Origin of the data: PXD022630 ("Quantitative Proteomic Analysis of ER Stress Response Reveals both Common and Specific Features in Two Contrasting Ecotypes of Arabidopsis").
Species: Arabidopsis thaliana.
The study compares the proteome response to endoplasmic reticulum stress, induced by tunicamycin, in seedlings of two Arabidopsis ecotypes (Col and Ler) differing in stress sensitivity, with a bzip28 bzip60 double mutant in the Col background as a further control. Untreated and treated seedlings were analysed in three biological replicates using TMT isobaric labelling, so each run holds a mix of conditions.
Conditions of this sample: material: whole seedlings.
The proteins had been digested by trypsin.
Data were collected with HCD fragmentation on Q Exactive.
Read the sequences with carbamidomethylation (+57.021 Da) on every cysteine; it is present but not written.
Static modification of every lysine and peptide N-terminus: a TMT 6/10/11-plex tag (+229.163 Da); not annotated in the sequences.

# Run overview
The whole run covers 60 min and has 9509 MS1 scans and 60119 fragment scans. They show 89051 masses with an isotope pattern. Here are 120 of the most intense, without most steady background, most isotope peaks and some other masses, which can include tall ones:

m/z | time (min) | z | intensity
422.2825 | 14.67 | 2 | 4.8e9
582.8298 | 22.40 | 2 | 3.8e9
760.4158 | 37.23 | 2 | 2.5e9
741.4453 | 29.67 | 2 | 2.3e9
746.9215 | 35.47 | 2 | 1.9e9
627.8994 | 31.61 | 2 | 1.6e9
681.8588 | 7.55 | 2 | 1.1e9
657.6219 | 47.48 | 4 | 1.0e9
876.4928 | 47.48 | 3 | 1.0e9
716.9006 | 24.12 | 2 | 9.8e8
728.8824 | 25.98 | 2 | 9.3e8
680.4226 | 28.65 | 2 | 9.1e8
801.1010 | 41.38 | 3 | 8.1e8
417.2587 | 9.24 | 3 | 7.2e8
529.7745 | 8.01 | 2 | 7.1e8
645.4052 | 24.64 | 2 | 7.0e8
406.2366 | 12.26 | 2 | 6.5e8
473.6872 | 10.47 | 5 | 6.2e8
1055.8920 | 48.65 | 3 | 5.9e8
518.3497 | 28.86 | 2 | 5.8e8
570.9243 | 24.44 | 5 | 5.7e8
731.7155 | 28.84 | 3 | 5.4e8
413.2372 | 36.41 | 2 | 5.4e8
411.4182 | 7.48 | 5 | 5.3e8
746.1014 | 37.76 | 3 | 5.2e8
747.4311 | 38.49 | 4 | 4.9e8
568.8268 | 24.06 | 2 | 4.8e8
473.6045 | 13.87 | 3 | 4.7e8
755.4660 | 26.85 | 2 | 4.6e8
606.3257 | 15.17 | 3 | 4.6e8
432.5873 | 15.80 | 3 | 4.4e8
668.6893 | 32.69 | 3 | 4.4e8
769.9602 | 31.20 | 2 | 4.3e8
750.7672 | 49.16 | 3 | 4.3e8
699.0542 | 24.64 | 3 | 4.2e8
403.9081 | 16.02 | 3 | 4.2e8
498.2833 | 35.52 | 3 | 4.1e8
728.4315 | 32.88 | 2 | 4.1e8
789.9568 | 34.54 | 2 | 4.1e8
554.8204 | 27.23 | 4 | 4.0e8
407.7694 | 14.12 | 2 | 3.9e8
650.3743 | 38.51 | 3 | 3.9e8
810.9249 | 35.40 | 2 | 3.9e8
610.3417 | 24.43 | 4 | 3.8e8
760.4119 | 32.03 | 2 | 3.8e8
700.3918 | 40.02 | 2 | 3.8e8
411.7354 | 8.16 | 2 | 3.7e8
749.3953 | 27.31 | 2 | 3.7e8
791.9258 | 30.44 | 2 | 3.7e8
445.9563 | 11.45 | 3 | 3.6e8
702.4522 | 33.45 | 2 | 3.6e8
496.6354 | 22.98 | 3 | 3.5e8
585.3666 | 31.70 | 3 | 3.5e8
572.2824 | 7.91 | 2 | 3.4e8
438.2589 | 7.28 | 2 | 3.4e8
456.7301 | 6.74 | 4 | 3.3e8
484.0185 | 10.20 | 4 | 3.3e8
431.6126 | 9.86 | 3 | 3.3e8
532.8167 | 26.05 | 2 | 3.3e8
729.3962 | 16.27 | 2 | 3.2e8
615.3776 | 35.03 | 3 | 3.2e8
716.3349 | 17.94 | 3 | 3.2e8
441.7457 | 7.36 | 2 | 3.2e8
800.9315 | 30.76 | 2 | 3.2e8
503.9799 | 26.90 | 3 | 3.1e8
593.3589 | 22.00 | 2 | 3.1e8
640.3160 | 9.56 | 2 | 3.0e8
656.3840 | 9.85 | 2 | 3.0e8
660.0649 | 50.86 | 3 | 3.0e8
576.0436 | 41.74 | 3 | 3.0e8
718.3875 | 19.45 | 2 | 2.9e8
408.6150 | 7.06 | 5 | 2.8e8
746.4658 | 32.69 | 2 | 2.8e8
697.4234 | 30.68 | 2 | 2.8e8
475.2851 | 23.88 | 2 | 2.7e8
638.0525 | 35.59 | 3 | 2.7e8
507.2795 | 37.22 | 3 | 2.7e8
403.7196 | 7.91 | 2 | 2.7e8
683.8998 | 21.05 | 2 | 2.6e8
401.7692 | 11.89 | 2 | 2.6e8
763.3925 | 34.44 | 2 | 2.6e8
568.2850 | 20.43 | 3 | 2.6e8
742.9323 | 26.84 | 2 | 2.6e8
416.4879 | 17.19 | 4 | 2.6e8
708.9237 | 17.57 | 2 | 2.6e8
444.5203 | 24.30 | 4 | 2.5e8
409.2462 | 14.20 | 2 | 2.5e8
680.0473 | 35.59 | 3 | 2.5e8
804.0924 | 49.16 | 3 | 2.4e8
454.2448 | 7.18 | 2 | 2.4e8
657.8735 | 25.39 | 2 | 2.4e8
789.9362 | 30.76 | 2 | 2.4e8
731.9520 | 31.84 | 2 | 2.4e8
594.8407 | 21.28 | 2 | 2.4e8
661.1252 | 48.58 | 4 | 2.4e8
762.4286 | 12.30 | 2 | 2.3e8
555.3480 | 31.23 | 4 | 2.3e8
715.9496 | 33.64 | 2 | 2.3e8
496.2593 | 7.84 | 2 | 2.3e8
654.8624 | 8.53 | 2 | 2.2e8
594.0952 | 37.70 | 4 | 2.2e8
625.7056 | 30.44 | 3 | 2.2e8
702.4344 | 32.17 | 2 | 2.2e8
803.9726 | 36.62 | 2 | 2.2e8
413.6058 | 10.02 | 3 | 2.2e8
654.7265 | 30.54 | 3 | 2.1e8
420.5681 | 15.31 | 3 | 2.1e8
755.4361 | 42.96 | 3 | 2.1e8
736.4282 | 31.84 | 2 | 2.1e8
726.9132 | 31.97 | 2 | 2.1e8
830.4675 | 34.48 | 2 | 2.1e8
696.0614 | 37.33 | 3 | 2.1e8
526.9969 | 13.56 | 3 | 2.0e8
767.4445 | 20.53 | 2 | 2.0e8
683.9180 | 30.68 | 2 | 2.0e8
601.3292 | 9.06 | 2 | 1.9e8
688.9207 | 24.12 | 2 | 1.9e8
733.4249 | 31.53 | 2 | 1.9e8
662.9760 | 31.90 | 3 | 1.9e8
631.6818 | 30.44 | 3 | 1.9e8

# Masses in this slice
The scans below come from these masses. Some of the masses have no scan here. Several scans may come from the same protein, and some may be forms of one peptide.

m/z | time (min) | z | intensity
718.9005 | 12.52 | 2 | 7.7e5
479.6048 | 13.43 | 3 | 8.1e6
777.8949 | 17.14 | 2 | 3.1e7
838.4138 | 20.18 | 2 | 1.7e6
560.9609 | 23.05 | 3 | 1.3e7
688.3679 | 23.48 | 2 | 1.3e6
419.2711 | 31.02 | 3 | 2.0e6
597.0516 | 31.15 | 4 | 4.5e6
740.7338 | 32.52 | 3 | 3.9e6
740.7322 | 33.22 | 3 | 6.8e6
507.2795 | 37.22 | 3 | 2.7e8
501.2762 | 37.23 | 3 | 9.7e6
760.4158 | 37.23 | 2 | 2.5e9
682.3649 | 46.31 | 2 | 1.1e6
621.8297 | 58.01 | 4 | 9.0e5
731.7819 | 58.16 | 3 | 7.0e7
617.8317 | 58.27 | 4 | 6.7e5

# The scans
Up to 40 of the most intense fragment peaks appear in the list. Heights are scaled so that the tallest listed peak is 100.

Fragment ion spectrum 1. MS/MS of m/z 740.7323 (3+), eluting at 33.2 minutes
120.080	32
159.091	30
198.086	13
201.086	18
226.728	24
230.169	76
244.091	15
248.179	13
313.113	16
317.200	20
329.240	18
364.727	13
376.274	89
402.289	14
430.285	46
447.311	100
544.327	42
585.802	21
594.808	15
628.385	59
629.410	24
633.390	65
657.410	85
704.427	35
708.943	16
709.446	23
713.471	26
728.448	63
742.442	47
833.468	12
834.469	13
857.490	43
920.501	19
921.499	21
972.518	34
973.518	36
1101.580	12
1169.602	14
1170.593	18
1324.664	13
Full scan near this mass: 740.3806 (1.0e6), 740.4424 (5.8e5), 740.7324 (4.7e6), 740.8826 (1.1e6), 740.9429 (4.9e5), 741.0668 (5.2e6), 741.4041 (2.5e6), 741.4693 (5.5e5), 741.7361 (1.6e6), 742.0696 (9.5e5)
Fragment assignments: 159.091 is W immonium, 201.086 is internal AE, 230.169 is tag ion, 244.091 is internal N[+0.9840]Q, 317.200 is y3++, 329.240 is b1+, 376.274 is y1+, 430.285 is y2-NH3+, 447.311 is y2+, 544.327 is b4+, 629.410 is a5+, 633.390 is y3+, 657.410 is b5+, 704.427 is y4+, 728.448 is b6+, 833.468 is y5+, 834.469 is y5+ M+1, 857.490 is b7+, 920.501 is y6+, 921.499 is y6+ M+1, 972.518 is b8+, 973.518 is b8+ M+1, 1169.602 is b10-H2O+, 1170.593 is b10-H2O+ M+1
Call: VSAGLAEN[+0.9840]QSLSEAWAK (95%)

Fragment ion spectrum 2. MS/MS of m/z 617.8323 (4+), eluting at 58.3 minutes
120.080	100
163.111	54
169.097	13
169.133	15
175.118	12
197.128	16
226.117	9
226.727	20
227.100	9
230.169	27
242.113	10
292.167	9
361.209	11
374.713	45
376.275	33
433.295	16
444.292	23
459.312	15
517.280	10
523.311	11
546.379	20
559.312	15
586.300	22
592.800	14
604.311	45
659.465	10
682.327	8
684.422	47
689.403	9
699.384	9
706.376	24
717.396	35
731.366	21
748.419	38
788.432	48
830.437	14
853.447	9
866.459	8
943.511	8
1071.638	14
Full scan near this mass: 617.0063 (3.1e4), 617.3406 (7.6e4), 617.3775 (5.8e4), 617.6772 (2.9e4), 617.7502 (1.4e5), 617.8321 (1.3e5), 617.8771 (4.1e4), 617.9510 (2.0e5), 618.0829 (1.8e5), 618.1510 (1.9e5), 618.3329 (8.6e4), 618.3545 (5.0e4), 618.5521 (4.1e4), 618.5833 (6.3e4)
Fragment assignments: 120.080 is F immonium, 175.118 is y1+, 230.169 is tag ion, 361.209 is b1+, 444.292 is y4+, 559.312 is b3+, 706.376 is b4+, 731.366 is y7+, 830.437 is y8+, 853.447 is b5+, 943.511 is y9+
Call: MPTFFETFPVVLVDGDGIVR (90%)

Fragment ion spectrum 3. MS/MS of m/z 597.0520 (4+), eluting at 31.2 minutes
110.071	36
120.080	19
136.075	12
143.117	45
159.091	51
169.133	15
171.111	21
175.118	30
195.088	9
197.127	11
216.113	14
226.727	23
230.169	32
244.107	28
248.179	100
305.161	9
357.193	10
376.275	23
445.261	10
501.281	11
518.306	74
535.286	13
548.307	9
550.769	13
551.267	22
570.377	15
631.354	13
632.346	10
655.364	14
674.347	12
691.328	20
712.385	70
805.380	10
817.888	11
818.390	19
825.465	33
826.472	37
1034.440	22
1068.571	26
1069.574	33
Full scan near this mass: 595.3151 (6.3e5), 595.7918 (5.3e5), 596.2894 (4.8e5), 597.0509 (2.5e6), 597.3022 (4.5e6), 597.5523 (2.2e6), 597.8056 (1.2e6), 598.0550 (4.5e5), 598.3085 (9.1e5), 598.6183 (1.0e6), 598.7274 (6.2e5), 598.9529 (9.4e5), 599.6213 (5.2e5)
Fragment assignments: 110.071 is H immonium, 120.080 is F immonium, 143.117 is internal GI-CO, 159.091 is W immonium, 169.133 is internal PV-CO, 171.111 is internal GI, 175.118 is y1+, 195.088 is internal GH, 197.127 is internal PV, 216.113 is internal GW-CO, 230.169 is tag ion, 244.107 is internal GW, 305.161 is y2-NH3+, 357.193 is internal GWL, 445.261 is b3+, 501.281 is y4-NH3+, 518.306 is y4+, 655.364 is y5+, 691.328 is b5+, 712.385 is y6+, 805.380 is b6+, 825.465 is y7+, 1034.440 is b9+, 1068.571 is y9+, 1069.574 is y9+ M+1
Call: AGSMDNGDGIAVGWLGHPVFR (99%)

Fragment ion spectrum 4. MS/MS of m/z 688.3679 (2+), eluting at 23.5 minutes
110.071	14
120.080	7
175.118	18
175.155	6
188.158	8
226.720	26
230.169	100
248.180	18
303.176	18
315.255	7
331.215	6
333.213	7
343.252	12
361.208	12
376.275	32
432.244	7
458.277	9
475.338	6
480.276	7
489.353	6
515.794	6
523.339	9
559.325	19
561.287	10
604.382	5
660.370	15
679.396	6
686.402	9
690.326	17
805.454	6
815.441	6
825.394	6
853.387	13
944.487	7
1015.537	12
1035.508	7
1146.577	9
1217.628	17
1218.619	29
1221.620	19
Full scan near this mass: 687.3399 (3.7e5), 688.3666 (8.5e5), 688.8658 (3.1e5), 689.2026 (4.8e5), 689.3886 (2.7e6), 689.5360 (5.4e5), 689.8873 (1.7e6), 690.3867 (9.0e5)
Fragment assignments: 120.080 is F immonium, 230.169 is tag ion, 333.213 is a1+, 361.208 is b1+, 376.275 is y1+, 432.244 is b2+, 523.339 is y2+, 561.287 is b3+, 686.402 is y3+, 690.326 is b4+, 815.441 is y4+, 825.394 is a5+, 853.387 is b5+, 944.487 is y5+
Call: MAEEYFK (99%)

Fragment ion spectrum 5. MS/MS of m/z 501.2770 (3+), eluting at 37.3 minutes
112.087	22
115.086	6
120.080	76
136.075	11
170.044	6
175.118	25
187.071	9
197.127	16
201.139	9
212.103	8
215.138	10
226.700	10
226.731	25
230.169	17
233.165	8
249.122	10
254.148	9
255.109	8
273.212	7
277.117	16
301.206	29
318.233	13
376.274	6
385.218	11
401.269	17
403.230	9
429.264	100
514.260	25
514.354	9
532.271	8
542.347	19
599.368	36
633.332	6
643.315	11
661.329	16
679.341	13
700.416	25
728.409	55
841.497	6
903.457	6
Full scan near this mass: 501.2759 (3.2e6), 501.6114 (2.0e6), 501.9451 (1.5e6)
Fragment assignments: no assignments
Call: unassigned

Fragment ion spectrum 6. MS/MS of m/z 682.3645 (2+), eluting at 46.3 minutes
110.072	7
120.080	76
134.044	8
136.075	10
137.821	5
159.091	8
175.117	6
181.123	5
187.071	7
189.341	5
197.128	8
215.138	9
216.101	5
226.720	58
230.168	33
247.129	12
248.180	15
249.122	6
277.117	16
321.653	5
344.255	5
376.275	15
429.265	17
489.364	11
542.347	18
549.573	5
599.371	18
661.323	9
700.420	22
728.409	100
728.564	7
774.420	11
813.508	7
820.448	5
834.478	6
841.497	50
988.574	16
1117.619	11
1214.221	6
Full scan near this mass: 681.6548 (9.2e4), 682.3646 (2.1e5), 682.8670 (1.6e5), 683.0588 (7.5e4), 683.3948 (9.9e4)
Fragment assignments: 120.080 is F immonium, 134.044 is y1+, 187.071 is internal GE, 230.168 is tag ion, 247.129 is y2+, 249.122 is internal FE-CO, 277.117 is internal FE, 429.265 is b2+, 542.347 is b3+, 599.371 is b4+, 700.420 is a5+, 728.409 is b5+, 813.508 is a6+, 841.497 is b6+, 988.574 is b7+, 1117.619 is b8+
Call: AQLGEIFELD (99%)

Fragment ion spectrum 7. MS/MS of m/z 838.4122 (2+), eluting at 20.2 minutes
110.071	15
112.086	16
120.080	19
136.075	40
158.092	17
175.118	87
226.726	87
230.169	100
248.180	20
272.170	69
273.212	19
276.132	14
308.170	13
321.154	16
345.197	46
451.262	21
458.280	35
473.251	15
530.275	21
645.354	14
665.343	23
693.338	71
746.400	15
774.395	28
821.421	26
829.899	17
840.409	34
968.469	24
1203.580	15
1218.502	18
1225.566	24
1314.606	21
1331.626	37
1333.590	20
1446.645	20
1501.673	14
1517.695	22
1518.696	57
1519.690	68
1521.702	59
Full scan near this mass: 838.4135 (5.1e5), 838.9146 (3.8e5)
Fragment assignments: 112.086 is R-NH3 immonium, 120.080 is F immonium, 136.075 is Y immonium, 158.092 is y1-NH3+, 175.118 is y1+, 230.169 is tag ion, 276.132 is internal FQ, 321.154 is y2-NH3+, 345.197 is b1+, 451.262 is y3+, 473.251 is b2+, 530.275 is b3+, 665.343 is a4+, 693.338 is b4+, 829.899 is p-NH3++, 840.409 is b5+, 968.469 is b6+, 1203.580 is y9+, 1225.566 is b8+, 1314.606 is y10-NH3+, 1331.626 is y10+, 1501.673 is b10+
Call: DQGYFQQEIYR (99%)

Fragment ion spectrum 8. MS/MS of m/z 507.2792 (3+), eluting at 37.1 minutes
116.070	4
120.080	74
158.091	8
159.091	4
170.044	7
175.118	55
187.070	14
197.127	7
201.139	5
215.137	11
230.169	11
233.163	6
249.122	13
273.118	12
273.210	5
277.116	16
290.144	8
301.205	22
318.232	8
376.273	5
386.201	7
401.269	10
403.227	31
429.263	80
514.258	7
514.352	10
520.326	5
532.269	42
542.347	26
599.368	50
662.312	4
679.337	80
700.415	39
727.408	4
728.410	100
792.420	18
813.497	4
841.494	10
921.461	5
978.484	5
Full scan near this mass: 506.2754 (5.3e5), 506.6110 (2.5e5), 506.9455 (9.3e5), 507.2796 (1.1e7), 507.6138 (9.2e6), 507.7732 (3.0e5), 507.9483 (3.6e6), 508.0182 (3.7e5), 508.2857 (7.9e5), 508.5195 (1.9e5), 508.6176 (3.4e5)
Compared with scan 6, the neutral mass is about 156.10 Da heavier. The peaks in common include scan 6's b2+, b3+, b4+, b5+ and b6+. Shifted by that mass: scan 6's y1+ to 290.144 (y2+ here), y2+ to 403.227 (y3+ here).
Fragment assignments: 120.080 is F immonium, 158.091 is y1-NH3+, 175.118 is y1+, 187.070 is internal GE, 230.169 is tag ion, 249.122 is internal FE-CO, 273.118 is y2-NH3+, 273.210 is a1+, 277.116 is internal FE, 290.144 is y2+, 301.205 is b1+, 386.201 is y3-NH3+, 401.269 is a2+, 403.227 is y3+, 429.263 is b2+, 514.258 is y4-H2O+, 514.352 is a3+, 532.269 is y4+, 542.347 is b3+, 599.368 is b4+, 662.312 is y5-NH3+, 679.337 is y5+, 700.415 is a5+, 728.410 is b5+, 792.420 is y6+, 813.497 is a6+, 841.494 is b6+, 921.461 is y7+, 978.484 is y8+
Call: AQLGEIFELDR (99%)

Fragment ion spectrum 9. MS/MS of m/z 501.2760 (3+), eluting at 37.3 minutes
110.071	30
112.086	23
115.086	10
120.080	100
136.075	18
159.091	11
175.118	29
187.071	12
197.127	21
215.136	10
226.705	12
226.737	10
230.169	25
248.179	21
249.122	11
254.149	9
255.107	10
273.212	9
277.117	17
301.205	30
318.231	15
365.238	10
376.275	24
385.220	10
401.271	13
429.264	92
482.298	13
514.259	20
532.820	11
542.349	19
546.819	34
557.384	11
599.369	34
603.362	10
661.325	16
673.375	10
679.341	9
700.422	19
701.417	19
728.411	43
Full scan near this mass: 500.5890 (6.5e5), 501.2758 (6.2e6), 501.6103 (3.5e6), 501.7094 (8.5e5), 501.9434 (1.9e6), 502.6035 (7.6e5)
Compared with scan 8, this peptide measures about 18.01 Da lighter. The peaks in common include scan 8's b1+, b2+, b3+, b4+, b5+ and y1+. Shifted by that mass: scan 8's y3+ to 385.220, y4+ to 514.259, y5+ to 661.325.
Fragment assignments: 112.086 is R-NH3 immonium, 120.080 is F immonium, 175.118 is y1+, 187.071 is internal GE, 230.169 is tag ion, 249.122 is y4-NH3++, 255.107 is y2-NH3+, 273.212 is a1+, 277.117 is internal FE, 301.205 is b1+, 385.220 is y3+, 401.271 is a2+, 429.264 is b2+, 514.259 is y4+, 542.349 is b3+, 599.369 is b4+, 661.325 is y5+, 700.422 is a5+, 728.411 is b5+
Call: AQLGEIFELD[-18.0106]R (85%)

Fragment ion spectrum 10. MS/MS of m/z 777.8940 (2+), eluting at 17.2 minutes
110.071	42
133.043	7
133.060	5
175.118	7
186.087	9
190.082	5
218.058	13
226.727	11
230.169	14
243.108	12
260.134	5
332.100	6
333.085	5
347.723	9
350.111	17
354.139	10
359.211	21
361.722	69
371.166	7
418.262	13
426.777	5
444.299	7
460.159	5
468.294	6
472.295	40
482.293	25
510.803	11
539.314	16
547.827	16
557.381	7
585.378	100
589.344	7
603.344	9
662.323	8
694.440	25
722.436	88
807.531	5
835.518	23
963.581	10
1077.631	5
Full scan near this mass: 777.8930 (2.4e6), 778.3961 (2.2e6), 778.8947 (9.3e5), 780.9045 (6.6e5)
Fragment assignments: 110.071 is H immonium, 133.043 is C(cam) immonium, 133.060 is y1+, 186.087 is internal QG, 190.082 is y2+, 218.058 is internal CG, 230.169 is tag ion, 243.108 is internal QGG, 332.100 is y3-H2O+, 333.085 is y3-NH3+, 350.111 is y3+, 359.211 is b1+, 371.166 is internal QGGQ, 444.299 is a2+, 460.159 is y4-H2O+, 472.295 is b2+, 482.293 is b6++, 510.803 is b7++, 539.314 is b8++, 557.381 is a3+, 585.378 is b3+, 603.344 is b9++, 694.440 is a4+, 722.436 is b4+, 807.531 is a5+, 835.518 is b5+, 963.581 is b6+
Call: EILHIQGGQCGN (99%)

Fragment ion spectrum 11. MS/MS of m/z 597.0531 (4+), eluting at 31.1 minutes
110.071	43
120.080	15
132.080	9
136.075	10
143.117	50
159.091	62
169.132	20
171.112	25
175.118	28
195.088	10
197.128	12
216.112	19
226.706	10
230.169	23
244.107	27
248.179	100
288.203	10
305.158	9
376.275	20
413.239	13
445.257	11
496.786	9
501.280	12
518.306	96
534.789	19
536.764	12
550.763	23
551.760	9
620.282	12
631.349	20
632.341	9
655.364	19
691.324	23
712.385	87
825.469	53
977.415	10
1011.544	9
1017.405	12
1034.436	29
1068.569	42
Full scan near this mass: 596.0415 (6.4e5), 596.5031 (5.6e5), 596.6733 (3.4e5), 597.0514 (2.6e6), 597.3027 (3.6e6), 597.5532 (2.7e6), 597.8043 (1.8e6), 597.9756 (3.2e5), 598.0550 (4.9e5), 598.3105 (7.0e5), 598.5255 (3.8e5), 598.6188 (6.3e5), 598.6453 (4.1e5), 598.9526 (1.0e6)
Same precursor as scan 3 and at about the same time. Shared peaks include scan 3's b5+, b9+, y1+, y4+, y5+, y6+, y7+ and y9+.
Fragment assignments: 110.071 is H immonium, 120.080 is F immonium, 143.117 is internal GI-CO, 159.091 is W immonium, 169.132 is internal PV-CO, 171.112 is internal GI, 175.118 is y1+, 195.088 is internal GH, 197.128 is internal PV, 216.112 is internal GW-CO, 230.169 is tag ion, 244.107 is internal GW, 305.158 is y2-NH3+, 413.239 is y7++, 445.257 is b3+, 501.280 is y4-NH3+, 518.306 is y4+, 534.789 is y9++, 655.364 is y5+, 691.324 is b5+, 712.385 is y6+, 825.469 is y7+, 977.415 is b8+, 1011.544 is y8+, 1017.405 is b9-NH3+, 1034.436 is b9+, 1068.569 is y9+
Call: AGSMDNGDGIAVGWLGHPVFR (99%)

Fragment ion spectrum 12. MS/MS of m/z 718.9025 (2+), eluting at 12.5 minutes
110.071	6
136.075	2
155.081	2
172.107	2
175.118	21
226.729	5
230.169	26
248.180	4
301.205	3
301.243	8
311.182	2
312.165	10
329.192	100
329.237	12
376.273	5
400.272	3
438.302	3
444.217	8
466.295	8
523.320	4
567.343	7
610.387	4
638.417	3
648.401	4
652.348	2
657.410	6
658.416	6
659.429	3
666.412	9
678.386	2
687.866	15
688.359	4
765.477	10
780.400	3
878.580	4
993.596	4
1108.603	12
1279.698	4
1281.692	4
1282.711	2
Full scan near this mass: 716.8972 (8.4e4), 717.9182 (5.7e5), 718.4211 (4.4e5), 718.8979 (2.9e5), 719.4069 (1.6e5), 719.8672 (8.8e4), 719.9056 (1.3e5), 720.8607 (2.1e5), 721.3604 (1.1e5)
Fragment assignments: 110.071 is H immonium, 155.081 is internal PG, 175.118 is y1+, 230.169 is tag ion, 301.243 is a1+, 311.182 is y3-H2O+, 312.165 is y3-NH3+, 329.192 is y3+, 329.237 is b1+, 438.302 is a2+, 444.217 is y4+, 466.295 is b2+, 567.343 is b3+, 638.417 is a4+, 648.401 is b4-H2O+, 666.412 is b4+, 765.477 is b5+, 993.596 is b7+, 1108.603 is b8+
Call: VHTVVLN[+0.9840]DPGR (99%)

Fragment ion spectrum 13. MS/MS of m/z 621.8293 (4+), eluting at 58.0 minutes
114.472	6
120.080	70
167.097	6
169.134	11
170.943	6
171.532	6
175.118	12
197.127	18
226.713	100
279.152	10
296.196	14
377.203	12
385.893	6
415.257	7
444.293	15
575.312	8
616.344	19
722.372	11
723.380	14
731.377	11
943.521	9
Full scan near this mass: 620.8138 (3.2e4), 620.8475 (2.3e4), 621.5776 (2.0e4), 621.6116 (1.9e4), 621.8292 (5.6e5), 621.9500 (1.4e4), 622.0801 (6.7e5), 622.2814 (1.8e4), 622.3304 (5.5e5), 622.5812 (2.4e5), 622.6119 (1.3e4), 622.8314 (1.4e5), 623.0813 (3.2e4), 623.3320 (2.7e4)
Relative to scan 2, the neutral mass is about 15.99 Da heavier. Recurring here: that scan's y1+, y4+, y7+ and y9+. Moved by the same mass: that scan's b1+ to 377.203, b3+ to 575.312, b4+ to 722.372.
Fragment assignments: 120.080 is F immonium, 169.134 is internal PV-CO, 175.118 is y1+, 197.127 is internal PV, 296.196 is internal PVV, 377.203 is b1+, 444.293 is y4+, 575.312 is b3+, 616.344 is y6+, 722.372 is b4+, 731.377 is y7+, 943.521 is y9+
Call: M[+15.9949]PTFFETFPVVLVDGDGIVR (90%)

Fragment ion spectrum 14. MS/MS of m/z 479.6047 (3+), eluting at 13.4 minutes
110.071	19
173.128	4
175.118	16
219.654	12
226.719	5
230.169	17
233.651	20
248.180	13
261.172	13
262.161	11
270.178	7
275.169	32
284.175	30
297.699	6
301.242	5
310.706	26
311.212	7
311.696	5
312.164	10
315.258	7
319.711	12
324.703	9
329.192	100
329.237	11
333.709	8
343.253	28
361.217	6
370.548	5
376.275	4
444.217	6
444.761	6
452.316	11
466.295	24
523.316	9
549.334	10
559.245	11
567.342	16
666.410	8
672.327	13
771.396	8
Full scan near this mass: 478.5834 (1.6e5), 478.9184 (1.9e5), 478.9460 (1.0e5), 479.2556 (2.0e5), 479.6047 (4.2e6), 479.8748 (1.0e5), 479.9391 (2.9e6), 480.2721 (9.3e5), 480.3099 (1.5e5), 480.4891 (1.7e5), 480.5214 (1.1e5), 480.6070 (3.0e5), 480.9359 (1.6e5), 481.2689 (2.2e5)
Same neutral mass as scan 12, in a different charge state. Recurring here: scan 12's b1+, b2+, b3+, b4+, y1+, y3+ and y4+.
Fragment assignments: 110.071 is H immonium, 175.118 is y1+, 230.169 is tag ion, 233.651 is b2++, 275.169 is b3-H2O++, 284.175 is b3++, 301.242 is a1+, 312.164 is y3-NH3+, 324.703 is b4-H2O++, 329.192 is y3+, 329.237 is b1+, 333.709 is b4++, 444.217 is y4+, 466.295 is b2+, 549.334 is b3-H2O+, 559.245 is y5+, 567.342 is b3+, 666.410 is b4+, 672.327 is y6+, 771.396 is y7+
Call: VHTVVLN[+0.9840]DPGR (99%)

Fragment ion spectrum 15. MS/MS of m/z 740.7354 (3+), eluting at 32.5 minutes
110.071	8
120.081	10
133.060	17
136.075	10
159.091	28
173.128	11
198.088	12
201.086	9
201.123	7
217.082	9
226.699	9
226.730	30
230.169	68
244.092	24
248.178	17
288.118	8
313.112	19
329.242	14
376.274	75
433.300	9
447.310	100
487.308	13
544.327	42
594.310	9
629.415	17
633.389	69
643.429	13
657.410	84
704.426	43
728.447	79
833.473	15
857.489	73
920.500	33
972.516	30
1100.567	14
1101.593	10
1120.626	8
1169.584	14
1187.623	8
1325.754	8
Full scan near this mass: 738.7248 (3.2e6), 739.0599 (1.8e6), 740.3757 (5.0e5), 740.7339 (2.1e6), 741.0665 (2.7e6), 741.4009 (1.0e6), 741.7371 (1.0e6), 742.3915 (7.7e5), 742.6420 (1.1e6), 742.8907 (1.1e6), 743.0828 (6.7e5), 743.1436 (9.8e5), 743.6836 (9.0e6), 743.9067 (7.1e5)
Same precursor as scan 1. The peaks in common include scan 1's b7+, b8+, y1+, y2+, y3+, y4+, y5+ and y6+.
Fragment assignments: 159.091 is W immonium, 173.128 is internal SL-CO, 201.086 is internal AE, 201.123 is internal SL, 217.082 is internal SE, 230.169 is tag ion, 244.092 is internal N[+0.9840]Q, 288.118 is internal SEA, 376.274 is y1+, 447.310 is y2+, 487.308 is b3+, 544.327 is b4+, 629.415 is a5+, 633.389 is y3+, 657.410 is b5+, 704.426 is y4+, 728.447 is b6+, 833.473 is y5+, 857.489 is b7+, 920.500 is y6+, 972.516 is b8+, 1100.567 is b9+, 1169.584 is b10-H2O+
Call: VSAGLAEN[+0.9840]QSLSEAWAK (98%)

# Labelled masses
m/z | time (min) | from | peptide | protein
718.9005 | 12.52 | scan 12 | VHTVVLN[+0.9840]DPGR | psbB
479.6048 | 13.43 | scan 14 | VHTVVLN[+0.9840]DPGR | psbB
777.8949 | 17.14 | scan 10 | EILHIQGGQCGN | TUBB4 (or a close relative)
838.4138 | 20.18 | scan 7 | DQGYFQQEIYR | psbB
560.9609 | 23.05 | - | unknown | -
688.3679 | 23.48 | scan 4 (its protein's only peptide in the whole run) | MAEEYFK | At2g41040 (rests on one peptide)
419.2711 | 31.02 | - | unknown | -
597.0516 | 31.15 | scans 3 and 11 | AGSMDNGDGIAVGWLGHPVFR | psbB
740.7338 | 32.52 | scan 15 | VSAGLAEN[+0.9840]QSLSEAWAK | psbB
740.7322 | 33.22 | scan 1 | VSAGLAEN[+0.9840]QSLSEAWAK | psbB
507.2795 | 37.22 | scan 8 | AQLGEIFELDR | psbB
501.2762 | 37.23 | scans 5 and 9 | AQLGEIFELD[-18.0106]R | psbB
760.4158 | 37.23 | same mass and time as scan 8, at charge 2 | AQLGEIFELDR | psbB
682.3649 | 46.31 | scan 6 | AQLGEIFELD | psbB
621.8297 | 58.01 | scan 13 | M[+15.9949]PTFFETFPVVLVDGDGIVR | psbB
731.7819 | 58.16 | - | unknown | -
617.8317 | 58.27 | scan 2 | MPTFFETFPVVLVDGDGIVR | psbB

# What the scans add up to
- Scans 1, 2, 3, 6, 7, 8, 9, 11, 12, 13, 14 and 15: 7 peptides of Photosystem II CP47 reaction center protein (psbB, P56777). These scans cover residues 8-18, 276-286, 288-304, 327-347, 359-378 and 424-434 of its 508 residues.